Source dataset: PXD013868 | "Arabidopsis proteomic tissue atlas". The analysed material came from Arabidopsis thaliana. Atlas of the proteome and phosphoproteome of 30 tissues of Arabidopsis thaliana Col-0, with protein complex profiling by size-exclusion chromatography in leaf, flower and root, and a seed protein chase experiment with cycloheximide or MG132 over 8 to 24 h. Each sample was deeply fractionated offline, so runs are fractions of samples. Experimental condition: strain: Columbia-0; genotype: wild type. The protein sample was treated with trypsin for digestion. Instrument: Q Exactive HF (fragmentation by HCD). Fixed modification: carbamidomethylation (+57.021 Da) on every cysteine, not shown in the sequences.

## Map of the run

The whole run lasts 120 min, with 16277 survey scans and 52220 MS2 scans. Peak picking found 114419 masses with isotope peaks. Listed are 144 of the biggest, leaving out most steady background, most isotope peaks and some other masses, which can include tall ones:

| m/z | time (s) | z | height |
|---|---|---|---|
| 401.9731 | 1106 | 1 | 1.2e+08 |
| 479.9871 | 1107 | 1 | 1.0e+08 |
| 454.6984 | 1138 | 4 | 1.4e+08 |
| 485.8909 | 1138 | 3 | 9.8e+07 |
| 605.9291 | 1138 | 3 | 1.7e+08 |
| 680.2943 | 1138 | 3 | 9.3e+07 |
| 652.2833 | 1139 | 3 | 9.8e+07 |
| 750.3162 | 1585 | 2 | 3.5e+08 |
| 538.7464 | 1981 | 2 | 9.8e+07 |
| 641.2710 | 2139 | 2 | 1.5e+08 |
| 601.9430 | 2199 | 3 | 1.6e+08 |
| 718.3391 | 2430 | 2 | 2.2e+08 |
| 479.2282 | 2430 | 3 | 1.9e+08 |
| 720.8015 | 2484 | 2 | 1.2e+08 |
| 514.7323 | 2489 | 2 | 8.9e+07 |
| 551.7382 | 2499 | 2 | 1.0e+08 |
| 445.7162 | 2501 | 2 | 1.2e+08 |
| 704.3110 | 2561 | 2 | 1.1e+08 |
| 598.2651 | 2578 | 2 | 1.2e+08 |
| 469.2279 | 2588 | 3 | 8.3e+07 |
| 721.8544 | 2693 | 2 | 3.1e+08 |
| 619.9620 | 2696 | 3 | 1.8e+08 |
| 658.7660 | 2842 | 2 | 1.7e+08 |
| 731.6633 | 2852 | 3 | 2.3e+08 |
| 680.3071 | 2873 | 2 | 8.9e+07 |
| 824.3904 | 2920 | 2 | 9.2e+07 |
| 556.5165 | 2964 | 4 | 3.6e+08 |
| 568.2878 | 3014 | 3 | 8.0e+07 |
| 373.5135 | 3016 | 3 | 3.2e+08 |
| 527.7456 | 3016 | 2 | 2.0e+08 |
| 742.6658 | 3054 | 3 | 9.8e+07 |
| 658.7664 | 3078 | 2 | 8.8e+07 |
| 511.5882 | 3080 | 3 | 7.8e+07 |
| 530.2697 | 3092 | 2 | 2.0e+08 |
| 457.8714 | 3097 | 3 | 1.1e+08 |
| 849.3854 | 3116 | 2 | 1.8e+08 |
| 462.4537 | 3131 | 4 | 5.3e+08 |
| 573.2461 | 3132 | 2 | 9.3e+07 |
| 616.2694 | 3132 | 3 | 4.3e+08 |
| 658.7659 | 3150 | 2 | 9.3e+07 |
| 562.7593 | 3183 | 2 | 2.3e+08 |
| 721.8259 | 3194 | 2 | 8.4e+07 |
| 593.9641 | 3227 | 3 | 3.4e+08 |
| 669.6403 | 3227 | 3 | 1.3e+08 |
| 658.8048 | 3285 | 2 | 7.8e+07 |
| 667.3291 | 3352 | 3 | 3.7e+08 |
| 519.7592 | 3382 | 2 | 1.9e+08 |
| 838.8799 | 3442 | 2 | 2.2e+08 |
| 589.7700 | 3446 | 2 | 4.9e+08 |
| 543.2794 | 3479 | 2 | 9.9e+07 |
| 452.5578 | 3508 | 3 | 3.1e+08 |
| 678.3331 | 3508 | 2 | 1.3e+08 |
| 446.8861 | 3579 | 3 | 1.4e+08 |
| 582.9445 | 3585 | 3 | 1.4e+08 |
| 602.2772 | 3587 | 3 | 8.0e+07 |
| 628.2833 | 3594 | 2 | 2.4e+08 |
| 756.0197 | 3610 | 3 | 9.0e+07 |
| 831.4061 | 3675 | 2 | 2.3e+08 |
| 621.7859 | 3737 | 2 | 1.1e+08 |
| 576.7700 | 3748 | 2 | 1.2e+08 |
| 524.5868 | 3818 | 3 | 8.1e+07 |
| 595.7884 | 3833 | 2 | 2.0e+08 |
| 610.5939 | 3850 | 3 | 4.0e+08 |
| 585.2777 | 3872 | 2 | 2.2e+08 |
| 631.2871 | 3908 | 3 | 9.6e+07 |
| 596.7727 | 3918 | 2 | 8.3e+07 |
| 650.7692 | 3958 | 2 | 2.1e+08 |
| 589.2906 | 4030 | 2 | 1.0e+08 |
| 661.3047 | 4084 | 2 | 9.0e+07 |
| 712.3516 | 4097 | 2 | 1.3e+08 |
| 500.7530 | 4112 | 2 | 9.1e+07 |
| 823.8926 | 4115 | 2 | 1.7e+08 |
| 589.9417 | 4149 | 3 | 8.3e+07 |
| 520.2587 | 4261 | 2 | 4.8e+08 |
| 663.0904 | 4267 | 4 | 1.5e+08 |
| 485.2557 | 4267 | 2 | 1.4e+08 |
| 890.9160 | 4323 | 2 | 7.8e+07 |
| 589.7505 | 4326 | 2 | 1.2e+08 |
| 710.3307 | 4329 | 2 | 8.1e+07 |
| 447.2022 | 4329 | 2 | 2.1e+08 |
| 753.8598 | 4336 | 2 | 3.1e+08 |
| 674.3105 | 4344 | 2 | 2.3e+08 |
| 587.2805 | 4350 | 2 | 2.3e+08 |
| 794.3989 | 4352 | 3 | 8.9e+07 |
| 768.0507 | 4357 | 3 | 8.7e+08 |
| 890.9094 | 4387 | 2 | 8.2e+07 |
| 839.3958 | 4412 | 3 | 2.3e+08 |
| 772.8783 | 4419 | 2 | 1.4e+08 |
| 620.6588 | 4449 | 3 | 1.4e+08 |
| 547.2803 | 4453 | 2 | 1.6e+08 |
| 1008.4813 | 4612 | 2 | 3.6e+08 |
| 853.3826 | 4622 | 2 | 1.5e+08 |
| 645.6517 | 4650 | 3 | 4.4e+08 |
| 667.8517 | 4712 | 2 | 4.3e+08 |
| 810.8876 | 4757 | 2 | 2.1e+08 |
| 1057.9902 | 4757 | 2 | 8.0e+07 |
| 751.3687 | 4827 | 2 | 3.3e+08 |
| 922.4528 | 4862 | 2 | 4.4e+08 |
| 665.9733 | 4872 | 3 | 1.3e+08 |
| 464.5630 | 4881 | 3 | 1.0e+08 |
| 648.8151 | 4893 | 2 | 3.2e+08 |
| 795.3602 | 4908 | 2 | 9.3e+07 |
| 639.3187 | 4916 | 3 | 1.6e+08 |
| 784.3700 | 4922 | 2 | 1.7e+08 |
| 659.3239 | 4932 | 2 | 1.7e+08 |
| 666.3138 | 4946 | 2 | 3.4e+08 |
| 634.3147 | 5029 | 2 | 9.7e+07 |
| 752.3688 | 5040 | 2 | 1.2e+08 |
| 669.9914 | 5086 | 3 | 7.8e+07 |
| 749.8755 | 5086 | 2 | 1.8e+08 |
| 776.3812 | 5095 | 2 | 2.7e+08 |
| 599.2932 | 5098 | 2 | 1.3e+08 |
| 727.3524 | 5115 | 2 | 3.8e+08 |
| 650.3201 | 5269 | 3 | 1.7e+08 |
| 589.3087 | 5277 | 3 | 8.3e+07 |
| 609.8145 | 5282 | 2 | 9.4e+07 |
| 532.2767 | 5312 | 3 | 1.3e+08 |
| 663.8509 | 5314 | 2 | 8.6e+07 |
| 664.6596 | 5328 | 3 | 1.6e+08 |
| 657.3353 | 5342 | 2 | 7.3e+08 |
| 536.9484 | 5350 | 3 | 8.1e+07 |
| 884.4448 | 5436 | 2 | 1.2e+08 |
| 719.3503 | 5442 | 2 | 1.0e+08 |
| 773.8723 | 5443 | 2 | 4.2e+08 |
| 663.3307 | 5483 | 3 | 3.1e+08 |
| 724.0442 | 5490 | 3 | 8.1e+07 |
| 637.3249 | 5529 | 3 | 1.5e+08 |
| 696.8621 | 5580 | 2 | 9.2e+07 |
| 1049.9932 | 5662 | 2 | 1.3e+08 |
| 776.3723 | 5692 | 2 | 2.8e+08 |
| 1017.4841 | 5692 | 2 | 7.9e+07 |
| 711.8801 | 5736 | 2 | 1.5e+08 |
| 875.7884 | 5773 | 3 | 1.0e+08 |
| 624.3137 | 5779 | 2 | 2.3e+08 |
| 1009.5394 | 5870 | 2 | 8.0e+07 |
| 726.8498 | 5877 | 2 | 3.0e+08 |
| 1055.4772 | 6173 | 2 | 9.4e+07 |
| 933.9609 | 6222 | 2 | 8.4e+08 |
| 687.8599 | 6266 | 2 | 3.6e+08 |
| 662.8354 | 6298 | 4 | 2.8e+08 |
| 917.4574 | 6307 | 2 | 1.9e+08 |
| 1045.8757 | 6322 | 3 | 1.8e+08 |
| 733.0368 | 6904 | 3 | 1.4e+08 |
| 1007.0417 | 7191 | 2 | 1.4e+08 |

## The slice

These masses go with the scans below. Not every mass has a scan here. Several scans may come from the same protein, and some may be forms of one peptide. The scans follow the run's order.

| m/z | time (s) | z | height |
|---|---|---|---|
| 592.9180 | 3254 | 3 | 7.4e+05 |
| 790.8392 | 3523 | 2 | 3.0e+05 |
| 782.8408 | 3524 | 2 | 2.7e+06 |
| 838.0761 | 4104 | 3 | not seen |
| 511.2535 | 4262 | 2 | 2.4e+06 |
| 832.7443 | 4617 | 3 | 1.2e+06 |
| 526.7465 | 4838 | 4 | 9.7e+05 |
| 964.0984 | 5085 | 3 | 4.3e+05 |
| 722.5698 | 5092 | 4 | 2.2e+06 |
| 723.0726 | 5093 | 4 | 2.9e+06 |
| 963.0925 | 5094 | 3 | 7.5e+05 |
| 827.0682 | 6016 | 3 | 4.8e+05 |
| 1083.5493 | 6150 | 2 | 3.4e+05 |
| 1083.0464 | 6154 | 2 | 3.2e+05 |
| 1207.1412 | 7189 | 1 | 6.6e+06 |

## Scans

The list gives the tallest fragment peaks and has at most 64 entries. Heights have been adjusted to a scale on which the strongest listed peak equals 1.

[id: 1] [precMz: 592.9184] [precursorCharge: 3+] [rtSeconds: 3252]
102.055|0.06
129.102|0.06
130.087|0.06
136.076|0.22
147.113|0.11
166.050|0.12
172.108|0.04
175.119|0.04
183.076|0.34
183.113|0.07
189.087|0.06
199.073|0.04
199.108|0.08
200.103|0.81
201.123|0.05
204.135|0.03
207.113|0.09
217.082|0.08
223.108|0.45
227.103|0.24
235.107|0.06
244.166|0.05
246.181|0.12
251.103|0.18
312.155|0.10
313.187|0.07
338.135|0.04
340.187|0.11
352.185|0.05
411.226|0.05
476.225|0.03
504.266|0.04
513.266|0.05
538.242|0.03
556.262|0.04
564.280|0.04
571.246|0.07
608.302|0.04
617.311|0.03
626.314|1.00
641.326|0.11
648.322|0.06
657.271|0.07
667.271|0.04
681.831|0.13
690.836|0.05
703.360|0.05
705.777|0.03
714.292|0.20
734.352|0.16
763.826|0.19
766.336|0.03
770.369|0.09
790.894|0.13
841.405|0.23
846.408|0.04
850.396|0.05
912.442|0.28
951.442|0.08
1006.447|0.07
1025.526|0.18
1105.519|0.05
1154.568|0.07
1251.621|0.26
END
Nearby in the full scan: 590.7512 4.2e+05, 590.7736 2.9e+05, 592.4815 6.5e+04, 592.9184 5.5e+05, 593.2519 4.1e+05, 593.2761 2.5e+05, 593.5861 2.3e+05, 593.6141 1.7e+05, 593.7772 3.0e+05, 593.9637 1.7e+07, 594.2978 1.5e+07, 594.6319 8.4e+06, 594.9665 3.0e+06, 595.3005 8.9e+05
Proposed sequence: SYVNGDCYDGEWRR
Probability: 0.90
Other possibilities: none
From: Phosphatidylinositol 4-phosphate 5-kinase 6 (PIP5K6, Q9SFB8)
Fragment annotation: y1 = 175.119; y5 = 703.360; y5++ = 352.185; y8++ = 571.246; y10++ = 657.271; y11++ = 714.292; y12++ = 763.826; b2 = 251.103; y11-NH3++ = 705.777; a2 = 223.108; imm E = 102.055; imm Y = 136.076

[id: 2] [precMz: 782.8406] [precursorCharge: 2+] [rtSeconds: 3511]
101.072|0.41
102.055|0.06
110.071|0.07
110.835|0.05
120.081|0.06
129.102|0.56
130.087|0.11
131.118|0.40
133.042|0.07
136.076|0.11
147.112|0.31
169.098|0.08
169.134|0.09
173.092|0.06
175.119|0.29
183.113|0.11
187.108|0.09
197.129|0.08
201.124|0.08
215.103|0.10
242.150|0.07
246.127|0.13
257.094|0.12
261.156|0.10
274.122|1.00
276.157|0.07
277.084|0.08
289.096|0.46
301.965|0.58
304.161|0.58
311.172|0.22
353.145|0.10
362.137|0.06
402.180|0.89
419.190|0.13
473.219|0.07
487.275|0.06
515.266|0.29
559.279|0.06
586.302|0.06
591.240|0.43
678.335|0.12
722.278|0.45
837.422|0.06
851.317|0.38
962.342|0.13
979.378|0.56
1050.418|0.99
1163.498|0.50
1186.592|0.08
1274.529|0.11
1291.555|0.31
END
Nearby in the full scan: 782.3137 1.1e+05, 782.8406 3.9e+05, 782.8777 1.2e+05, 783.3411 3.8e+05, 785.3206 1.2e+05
Proposed sequence: LCQLAQEMGDDER
Probability: 0.99
Other possibilities: none
From: T21E18.2 protein (T21E18.2, Q9LNE9)
Fragment annotation: y1 = 175.119; y2 = 304.161; y3 = 419.190; y5 = 591.240; y6 = 722.278; y7 = 851.317; y8 = 979.378; y9 = 1050.418; y10 = 1163.498; y11 = 1291.555; b2 = 274.122; b3 = 402.180; b4 = 515.266; b5 = 586.302; y11-NH3 = 1274.529; a2 = 246.127; QL internal = 242.150; CQ internal = 289.096; CQLA internal = 473.219; imm Q = 101.072; imm E = 102.055; imm C(cam) = 133.042

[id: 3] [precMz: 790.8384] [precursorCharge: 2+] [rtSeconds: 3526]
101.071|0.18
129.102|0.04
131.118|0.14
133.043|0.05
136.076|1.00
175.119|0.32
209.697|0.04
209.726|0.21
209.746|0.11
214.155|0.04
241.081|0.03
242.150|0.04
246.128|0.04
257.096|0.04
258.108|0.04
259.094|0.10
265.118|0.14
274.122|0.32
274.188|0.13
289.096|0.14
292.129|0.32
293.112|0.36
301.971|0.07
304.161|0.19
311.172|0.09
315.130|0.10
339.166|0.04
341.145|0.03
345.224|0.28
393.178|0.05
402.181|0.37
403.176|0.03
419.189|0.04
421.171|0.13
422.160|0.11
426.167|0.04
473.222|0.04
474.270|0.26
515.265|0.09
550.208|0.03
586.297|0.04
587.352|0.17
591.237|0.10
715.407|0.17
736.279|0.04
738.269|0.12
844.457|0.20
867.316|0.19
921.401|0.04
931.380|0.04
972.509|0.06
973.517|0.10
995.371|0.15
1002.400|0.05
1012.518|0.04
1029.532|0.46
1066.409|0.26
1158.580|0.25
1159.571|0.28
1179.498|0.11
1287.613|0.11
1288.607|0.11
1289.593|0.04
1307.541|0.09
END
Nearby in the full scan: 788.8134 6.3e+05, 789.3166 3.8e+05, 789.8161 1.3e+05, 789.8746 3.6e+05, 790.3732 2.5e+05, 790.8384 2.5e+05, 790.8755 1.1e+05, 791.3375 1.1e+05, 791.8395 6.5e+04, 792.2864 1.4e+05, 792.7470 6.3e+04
Relative to scan 2, the neutral mass is about 16.00 Da heavier. The peaks in common include that scan's b2, b3, b4, b5, y1, y2, y3 and y5. Shifted by that mass: scan 2's y6 to 738.269, y7 to 867.316, y8 to 995.371, y9 to 1066.409, y10 to 1179.498.
Proposed sequence: LCQLAQEM(+15.99)GDDER
Probability: 0.99
Other possibilities: none
From: T21E18.2 protein (T21E18.2, Q9LNE9)
Fragment annotation: y1 = 175.119; y2 = 304.161; y3 = 419.189; y5 = 591.237; y6 = 738.269; y7 = 867.316; y8 = 995.371; y9 = 1066.409; y10 = 1179.498; y11 = 1307.541; b2 = 274.122; b3 = 402.181; b4 = 515.265; b5 = 586.297; y8-CH4SO = 931.380; a2 = 246.128; imm Q = 101.071; imm C(cam) = 133.043

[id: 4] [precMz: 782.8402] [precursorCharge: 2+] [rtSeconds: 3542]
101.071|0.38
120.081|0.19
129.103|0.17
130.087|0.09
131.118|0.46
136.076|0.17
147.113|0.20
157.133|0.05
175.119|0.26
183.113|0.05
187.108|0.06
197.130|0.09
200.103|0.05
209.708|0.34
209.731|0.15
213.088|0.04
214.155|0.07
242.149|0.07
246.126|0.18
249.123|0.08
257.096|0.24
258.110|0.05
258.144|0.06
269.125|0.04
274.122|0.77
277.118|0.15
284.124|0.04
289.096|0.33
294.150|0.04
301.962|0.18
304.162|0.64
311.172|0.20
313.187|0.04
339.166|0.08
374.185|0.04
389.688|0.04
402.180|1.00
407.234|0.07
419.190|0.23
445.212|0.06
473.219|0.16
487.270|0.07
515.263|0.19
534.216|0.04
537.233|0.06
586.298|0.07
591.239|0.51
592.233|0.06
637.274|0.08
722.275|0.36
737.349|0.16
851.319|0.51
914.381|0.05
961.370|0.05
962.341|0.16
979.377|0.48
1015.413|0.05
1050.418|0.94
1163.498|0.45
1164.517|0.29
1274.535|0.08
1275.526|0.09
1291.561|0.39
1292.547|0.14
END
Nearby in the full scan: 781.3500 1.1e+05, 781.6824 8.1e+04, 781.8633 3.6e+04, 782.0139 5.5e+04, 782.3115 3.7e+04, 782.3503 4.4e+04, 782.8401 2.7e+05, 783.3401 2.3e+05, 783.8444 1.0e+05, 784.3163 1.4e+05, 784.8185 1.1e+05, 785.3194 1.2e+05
The same precursor as scan 2. Shared peaks include scan 2's y3, y5, y6, y7, y8, y9, y10 and y11.
Proposed sequence: LCQLAQEMGDDER
Probability: 0.99
Other possibilities: none
From: T21E18.2 protein (T21E18.2, Q9LNE9)
Fragment annotation: y1 = 175.119; y2 = 304.162; y3 = 419.190; y4 = 534.216; y5 = 591.239; y6 = 722.275; y7 = 851.319; y8 = 979.377; y9 = 1050.418; y10 = 1163.498; y11 = 1291.561; b2 = 274.122; b3 = 402.180; b4 = 515.263; b5 = 586.298; y8-H2O = 961.370; y8-NH3 = 962.341; y11-NH3 = 1274.535; y11-H2O++ = 637.274; a2 = 246.126; a3 = 374.185; a4 = 487.270; AQ internal = 200.103; QL-CO internal = 214.155; QL internal = 242.149; QE internal = 258.110; CQ internal = 289.096; QLA internal = 313.187; CQLA internal = 473.219; imm Q = 101.071

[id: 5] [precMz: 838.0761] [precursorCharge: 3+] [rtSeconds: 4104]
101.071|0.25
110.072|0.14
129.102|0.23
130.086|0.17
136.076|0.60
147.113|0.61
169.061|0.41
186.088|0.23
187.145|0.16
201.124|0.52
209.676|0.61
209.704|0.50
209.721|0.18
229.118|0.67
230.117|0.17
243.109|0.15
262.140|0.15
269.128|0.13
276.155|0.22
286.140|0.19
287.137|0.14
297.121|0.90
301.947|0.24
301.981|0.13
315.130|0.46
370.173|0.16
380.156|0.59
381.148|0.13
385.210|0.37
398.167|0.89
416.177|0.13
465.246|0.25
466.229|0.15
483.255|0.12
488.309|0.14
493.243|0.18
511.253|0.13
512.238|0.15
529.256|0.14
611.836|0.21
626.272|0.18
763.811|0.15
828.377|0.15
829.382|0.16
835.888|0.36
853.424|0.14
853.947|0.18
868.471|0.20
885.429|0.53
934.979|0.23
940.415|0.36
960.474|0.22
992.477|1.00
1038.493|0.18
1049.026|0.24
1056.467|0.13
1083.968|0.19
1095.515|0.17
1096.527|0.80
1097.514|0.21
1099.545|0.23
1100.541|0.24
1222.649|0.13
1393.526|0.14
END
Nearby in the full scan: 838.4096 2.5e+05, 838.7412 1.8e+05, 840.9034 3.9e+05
Proposed sequence: EGQTLDVVEDGM(+15.99)PEKGPPEVLEK
Probability: 0.99
Other possibilities: none
From: Probable LRR receptor-like serine/threonine-protein kinase RKF3 (RKF3, P93050)
Fragment annotation: y1 = 147.113; y2 = 276.155; y4 = 488.309; y8 = 868.471; y11 = 1222.649; y11++ = 611.836; y15++ = 835.888; y16++ = 885.429; y17++ = 934.979; y18++ = 992.477; y19++ = 1049.026; y20++ = 1099.545; b3 = 315.130; b4 = 416.177; b5 = 529.256; y1-H2O = 129.102; y1-NH3 = 130.086; b2-H2O = 169.061; b3-H2O = 297.121; b4-H2O = 398.167; b5-H2O = 511.253; b5-NH3 = 512.238; b6-H2O = 626.272; a3 = 287.137; GQ internal = 186.088; LD-CO internal = 201.124; LD internal = 229.118; imm Q = 101.071

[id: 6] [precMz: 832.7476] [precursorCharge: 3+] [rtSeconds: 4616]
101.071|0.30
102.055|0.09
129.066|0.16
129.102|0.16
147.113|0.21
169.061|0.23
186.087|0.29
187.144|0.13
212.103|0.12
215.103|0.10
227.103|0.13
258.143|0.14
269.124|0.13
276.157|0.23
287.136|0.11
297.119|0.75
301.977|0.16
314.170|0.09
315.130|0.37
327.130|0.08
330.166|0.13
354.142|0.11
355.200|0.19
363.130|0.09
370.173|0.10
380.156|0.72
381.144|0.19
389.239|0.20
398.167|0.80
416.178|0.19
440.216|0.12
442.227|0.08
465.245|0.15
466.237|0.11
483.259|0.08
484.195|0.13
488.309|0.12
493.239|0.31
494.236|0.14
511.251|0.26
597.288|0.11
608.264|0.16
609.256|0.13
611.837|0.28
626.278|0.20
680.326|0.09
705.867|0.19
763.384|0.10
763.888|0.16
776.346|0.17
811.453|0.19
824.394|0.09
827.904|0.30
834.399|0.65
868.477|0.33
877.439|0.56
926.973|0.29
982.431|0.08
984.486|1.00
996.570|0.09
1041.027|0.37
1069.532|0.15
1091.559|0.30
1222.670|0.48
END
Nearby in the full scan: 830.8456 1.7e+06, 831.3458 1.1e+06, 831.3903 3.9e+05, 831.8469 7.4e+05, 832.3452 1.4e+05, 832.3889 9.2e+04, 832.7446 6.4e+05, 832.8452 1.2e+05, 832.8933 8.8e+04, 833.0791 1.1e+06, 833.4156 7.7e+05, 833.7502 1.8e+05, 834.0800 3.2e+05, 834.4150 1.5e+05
Against scan 5, the neutral mass is about 15.99 Da lighter. The peaks in common include that scan's b3, b4, y1, y2, y4, y8, y11 and y11++. Moved by the same mass, divided by the ion's charge: that scan's y15++ to 827.904, y16++ to 877.439, y17++ to 926.973, y18++ to 984.486, y19++ to 1041.027.
Proposed sequence: EGQTLDVVEDGMPEKGPPEVLEK
Probability: 0.99
Other possibilities: none
From: Probable LRR receptor-like serine/threonine-protein kinase RKF3 (RKF3, P93050)
Fragment annotation: y1 = 147.113; y2 = 276.157; y3 = 389.239; y4 = 488.309; y7 = 811.453; y8 = 868.477; y9 = 996.570; y11 = 1222.670; y11++ = 611.837; y13++ = 705.867; y14++ = 763.384; y15++ = 827.904; y16++ = 877.439; y17++ = 926.973; y18++ = 984.486; y19++ = 1041.027; y20++ = 1091.559; b3 = 315.130; b4 = 416.178; y1-H2O = 129.102; y2-H2O = 258.143; b2-H2O = 169.061; b3-H2O = 297.119; b4-H2O = 398.167; b5-H2O = 511.251; b6-H2O = 626.278; a1 = 102.055; a3 = 287.136; GQ internal = 186.087; DV internal = 215.103; PE internal = 227.103; DVV internal = 314.170; TLD internal = 330.166; PEK internal = 355.200; imm Q = 101.071; y14++ isotope = 763.888

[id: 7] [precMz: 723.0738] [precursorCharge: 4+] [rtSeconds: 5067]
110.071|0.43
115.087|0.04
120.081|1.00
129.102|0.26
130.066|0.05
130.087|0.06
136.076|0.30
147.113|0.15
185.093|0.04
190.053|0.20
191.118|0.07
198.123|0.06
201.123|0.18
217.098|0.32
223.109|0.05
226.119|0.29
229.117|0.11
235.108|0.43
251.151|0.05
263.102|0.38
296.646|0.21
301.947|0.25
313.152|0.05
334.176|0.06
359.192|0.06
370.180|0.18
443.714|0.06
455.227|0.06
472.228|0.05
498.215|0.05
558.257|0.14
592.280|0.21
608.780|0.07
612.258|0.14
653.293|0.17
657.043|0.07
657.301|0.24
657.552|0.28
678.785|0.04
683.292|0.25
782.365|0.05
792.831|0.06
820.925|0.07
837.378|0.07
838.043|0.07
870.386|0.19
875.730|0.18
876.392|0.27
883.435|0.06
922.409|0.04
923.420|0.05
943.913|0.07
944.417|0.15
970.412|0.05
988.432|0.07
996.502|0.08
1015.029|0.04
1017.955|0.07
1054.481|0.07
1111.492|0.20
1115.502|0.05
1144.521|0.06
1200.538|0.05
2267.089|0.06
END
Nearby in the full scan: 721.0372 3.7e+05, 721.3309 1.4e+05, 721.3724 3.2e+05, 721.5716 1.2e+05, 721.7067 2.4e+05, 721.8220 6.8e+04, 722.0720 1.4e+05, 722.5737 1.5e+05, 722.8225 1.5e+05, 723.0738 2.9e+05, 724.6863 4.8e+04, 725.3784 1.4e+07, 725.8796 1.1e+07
Proposed sequence: FDPQSAAHFFGVYDGHGGSQVANYCR selected as M+2
Probability: 0.90
Other possibilities: none
From: Protein phosphatase 2C 56 (ABI1, P49597)
Fragment annotation: y3 = 498.215; y4 = 612.258; y5 = 683.292; y6 = 782.365; y9 = 1054.481; y10 = 1111.492; y12++ = 653.293; y16++ = 870.386; y17++ = 943.913; y22++ = 1200.538; y24+++ = 875.730; b2 = 263.102; a2 = 235.108; PQ-CO internal = 198.123; PQ internal = 226.119; PQS internal = 313.152; PQSAA internal = 455.227; imm H = 110.071; imm F = 120.081; imm Y = 136.076; y17++ isotope = 944.417

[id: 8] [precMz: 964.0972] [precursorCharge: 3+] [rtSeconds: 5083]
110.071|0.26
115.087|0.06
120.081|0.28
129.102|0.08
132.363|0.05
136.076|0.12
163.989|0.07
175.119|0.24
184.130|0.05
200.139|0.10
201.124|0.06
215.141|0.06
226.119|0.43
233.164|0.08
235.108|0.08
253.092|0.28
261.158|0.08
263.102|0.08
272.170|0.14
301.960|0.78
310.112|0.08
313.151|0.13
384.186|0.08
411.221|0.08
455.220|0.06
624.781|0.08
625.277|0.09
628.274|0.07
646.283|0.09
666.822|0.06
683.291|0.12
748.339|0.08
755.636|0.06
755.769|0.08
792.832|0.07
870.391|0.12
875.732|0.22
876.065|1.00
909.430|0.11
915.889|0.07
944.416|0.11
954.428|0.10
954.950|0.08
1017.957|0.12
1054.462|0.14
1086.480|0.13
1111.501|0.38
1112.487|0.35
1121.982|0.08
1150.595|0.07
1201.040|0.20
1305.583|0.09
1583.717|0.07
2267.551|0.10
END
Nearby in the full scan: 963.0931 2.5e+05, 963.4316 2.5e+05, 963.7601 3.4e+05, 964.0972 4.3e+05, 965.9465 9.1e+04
Proposed sequence: FDPQSAAHFFGVYDGHGGSQVANYCR selected as M+3
Probability: 0.80
Other possibilities: FDPQSAAHFFGVYDGHGGSQ(+0.98)VANYCR selected as M+2 (prob. 0.10)
Either deamidation, or the instrument picked a heavier isotope.
From: Protein phosphatase 2C 56 (ABI1, P49597)
Fragment annotation for the first candidate: y1 = 175.119; y5 = 683.291; y9 = 1054.462; y10 = 1111.501; y11++ = 624.781; y12 = 1305.583; y16++ = 870.391; y24+++ = 875.732; b2 = 263.102; b6 = 646.283; y20-H2O++ = 1112.487; b6-H2O = 628.274; a2 = 235.108; DGH internal = 310.112; PQS internal = 313.151; PQSA internal = 384.186; imm H = 110.071; imm F = 120.081; imm Y = 136.076; y11++ isotope = 625.277; y24+++ isotope = 876.065

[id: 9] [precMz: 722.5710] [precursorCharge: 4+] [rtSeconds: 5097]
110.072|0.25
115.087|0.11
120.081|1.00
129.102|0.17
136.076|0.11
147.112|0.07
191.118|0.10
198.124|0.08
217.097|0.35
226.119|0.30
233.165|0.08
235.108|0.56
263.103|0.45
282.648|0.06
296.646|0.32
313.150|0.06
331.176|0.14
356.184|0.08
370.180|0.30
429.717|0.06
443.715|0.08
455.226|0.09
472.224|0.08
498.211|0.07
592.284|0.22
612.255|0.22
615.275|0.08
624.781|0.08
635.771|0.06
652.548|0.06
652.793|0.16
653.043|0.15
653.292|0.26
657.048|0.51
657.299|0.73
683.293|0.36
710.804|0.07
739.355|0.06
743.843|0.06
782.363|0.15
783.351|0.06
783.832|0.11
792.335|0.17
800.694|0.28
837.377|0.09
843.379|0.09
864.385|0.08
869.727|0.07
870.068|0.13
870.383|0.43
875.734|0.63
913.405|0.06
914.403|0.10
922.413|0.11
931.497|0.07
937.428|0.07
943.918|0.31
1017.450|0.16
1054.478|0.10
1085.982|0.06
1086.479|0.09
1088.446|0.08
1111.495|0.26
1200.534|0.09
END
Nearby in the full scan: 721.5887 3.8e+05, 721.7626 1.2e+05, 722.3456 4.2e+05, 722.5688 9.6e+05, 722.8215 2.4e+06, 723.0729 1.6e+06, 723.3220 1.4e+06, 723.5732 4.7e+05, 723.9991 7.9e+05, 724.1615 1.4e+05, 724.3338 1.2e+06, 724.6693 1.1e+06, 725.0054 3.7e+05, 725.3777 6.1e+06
Proposed sequence: FDPQSAAHFFGVYDGHGGSQVANYCR
Probability: 0.99
Other possibilities: none
From: Protein phosphatase 2C 56 (ABI1, P49597)
Fragment annotation: y3 = 498.211; y4 = 612.255; y5 = 683.293; y6 = 782.363; y9 = 1054.478; y10 = 1111.495; y11++ = 624.781; y12++ = 653.292; y13++ = 710.804; y14++ = 792.335; y16++ = 870.383; y17++ = 943.918; y18++ = 1017.450; y19++ = 1085.982; y22++ = 1200.534; y22+++ = 800.694; y23+++ = 843.379; y24+++ = 875.734; y24++++ = 657.048; b2 = 263.103; y14-NH3++ = 783.832; a2 = 235.108; PQ-CO internal = 198.124; PQ internal = 226.119; PQS internal = 313.150; PQSAA internal = 455.226; PQSAAH internal = 592.284; imm H = 110.072; imm F = 120.081; imm Y = 136.076; y24++++ isotope = 657.299; y19++ isotope = 1086.479

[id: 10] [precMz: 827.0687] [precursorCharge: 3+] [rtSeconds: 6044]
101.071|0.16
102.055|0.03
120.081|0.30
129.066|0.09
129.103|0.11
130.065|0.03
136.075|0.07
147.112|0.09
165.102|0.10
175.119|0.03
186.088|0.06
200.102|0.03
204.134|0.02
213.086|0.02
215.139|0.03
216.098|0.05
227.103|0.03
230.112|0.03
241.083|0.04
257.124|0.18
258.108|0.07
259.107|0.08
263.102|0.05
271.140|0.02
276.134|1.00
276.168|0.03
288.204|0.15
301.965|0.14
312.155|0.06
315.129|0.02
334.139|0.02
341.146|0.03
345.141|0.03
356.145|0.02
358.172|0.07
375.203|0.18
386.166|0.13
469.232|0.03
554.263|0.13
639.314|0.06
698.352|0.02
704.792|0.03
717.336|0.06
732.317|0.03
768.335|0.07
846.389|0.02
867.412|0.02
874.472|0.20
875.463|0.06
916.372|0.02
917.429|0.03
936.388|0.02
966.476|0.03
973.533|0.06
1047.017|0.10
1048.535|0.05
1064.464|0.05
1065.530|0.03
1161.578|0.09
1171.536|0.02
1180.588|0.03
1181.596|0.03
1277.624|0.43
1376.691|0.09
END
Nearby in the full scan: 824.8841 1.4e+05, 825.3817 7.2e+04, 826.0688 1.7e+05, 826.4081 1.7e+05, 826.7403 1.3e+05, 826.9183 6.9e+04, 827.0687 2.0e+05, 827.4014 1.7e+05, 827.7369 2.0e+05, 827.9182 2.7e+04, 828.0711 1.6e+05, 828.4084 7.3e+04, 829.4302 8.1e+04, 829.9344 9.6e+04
Proposed sequence: AGQEPEEIIHQISETVYPM(+15.99)YK selected as M+1
Probability: 0.90
Other possibilities: none
From: Inorganic pyrophosphatase TTM1 (TTM1, Q9C9B9)
Fragment annotation: y1 = 147.112; y4 = 554.263; y17++ = 1047.017; b2 = 129.066; b3 = 257.124; b4 = 386.166; y1-H2O = 129.103; a2 = 101.071; a4 = 358.172; imm E = 102.055; imm Y = 136.075

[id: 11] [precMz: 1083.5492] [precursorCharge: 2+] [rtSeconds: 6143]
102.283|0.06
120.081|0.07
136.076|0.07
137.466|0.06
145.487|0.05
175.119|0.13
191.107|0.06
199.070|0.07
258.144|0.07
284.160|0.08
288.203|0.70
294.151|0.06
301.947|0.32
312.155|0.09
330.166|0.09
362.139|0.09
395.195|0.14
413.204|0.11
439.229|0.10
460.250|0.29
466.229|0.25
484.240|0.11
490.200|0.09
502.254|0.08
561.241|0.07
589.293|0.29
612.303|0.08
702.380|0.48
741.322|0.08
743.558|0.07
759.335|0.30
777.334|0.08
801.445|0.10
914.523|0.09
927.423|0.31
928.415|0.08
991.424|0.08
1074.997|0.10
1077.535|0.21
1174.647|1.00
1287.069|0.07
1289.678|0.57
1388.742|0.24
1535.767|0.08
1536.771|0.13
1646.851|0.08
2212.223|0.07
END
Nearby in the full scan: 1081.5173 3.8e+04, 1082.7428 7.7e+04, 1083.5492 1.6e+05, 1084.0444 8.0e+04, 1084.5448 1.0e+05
Proposed sequence: ESLTAQM(+15.99)VDPYLVLEGDIR selected as M+1
Probability: 0.99
Other possibilities: none
From: T21E18.2 protein (T21E18.2, Q9LNE9)
Fragment annotation: y1 = 175.119; y2 = 288.203; y4 = 460.250; y5 = 589.293; y6 = 702.380; y7 = 801.445; y8 = 914.523; y10 = 1174.647; y11 = 1289.678; y12 = 1388.742; y13 = 1535.767; b3 = 330.166; b5 = 502.254; b7 = 777.334; b9 = 991.424; b2-H2O = 199.070; b3-H2O = 312.155; b4-H2O = 413.204; b5-H2O = 484.240; b6-H2O = 612.303; b7-H2O = 759.335; M(+15.99)VD internal = 362.139; QM(+15.99)VD internal = 490.200; imm Y = 136.076; y13 isotope = 1536.771

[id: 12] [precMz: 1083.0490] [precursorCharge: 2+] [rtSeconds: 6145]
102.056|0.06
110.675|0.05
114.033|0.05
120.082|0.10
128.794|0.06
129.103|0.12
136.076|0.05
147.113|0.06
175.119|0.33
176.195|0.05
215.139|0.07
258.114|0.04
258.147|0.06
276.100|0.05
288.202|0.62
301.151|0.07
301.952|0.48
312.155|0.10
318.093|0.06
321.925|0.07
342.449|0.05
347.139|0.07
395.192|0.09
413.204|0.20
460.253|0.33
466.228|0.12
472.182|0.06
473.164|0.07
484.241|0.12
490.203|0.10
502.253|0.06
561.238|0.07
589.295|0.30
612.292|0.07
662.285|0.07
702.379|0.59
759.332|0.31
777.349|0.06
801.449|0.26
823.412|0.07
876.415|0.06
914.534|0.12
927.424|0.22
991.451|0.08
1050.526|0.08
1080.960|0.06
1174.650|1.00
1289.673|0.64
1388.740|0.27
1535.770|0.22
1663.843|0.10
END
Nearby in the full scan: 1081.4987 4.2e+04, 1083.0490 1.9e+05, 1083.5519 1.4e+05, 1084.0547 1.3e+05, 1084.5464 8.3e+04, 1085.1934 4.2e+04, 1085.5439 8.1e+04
Proposed sequence: ESLTAQM(+15.99)VDPYLVLEGDIR
Probability: 0.99
Other possibilities: none
From: T21E18.2 protein (T21E18.2, Q9LNE9)
Fragment annotation: y1 = 175.119; y2 = 288.202; y4 = 460.253; y5 = 589.295; y6 = 702.379; y7 = 801.449; y8 = 914.534; y10 = 1174.650; y11 = 1289.673; y12 = 1388.740; y13 = 1535.770; y14 = 1663.843; b5 = 502.253; b7 = 777.349; b8 = 876.415; b9 = 991.451; y14-H2O++ = 823.412; b3-H2O = 312.155; b4-H2O = 413.204; b5-H2O = 484.241; b7-H2O = 759.332; a1 = 102.056; LT internal = 215.139; QM(+15.99) internal = 276.100; TAQ internal = 301.151; AQM(+15.99) internal = 347.139; imm Y = 136.076

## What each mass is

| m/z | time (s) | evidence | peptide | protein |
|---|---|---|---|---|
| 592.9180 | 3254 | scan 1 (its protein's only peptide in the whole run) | SYVNGDCYDGEWRR | PIP5K6 (rests on one peptide) |
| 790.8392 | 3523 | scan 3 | LCQLAQEM(+15.99)GDDER | T21E18.2 |
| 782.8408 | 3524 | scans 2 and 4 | LCQLAQEMGDDER | T21E18.2 |
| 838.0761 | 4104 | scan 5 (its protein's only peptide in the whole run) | EGQTLDVVEDGM(+15.99)PEKGPPEVLEK | RKF3 (rests on one peptide) |
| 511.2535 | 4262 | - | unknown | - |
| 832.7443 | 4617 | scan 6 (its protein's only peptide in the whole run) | EGQTLDVVEDGMPEKGPPEVLEK | RKF3 (rests on one peptide) |
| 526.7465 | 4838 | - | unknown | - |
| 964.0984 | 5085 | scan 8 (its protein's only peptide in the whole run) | FDPQSAAHFFGVYDGHGGSQVANYCR selected as M+3 (uncertain) | ABI1 (rests on one peptide) |
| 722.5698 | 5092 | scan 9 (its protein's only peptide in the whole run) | FDPQSAAHFFGVYDGHGGSQVANYCR | ABI1 (rests on one peptide) |
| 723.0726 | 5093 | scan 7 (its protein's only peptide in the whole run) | FDPQSAAHFFGVYDGHGGSQVANYCR selected as M+2 | ABI1 (rests on one peptide) |
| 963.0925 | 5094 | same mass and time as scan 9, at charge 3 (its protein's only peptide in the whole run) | FDPQSAAHFFGVYDGHGGSQVANYCR | ABI1 (rests on one peptide) |
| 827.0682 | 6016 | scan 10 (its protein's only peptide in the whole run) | AGQEPEEIIHQISETVYPM(+15.99)YK selected as M+1 | TTM1 (rests on one peptide) |
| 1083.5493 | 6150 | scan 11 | ESLTAQM(+15.99)VDPYLVLEGDIR selected as M+1 | T21E18.2 |
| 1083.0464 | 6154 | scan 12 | ESLTAQM(+15.99)VDPYLVLEGDIR | T21E18.2 |
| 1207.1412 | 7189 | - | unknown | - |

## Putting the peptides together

- Scans 2, 3, 4, 11 and 12: 2 peptides of T21E18.2 protein (T21E18.2, Q9LNE9). These scans cover residues 163-175 and 707-725 of its 1628 residues.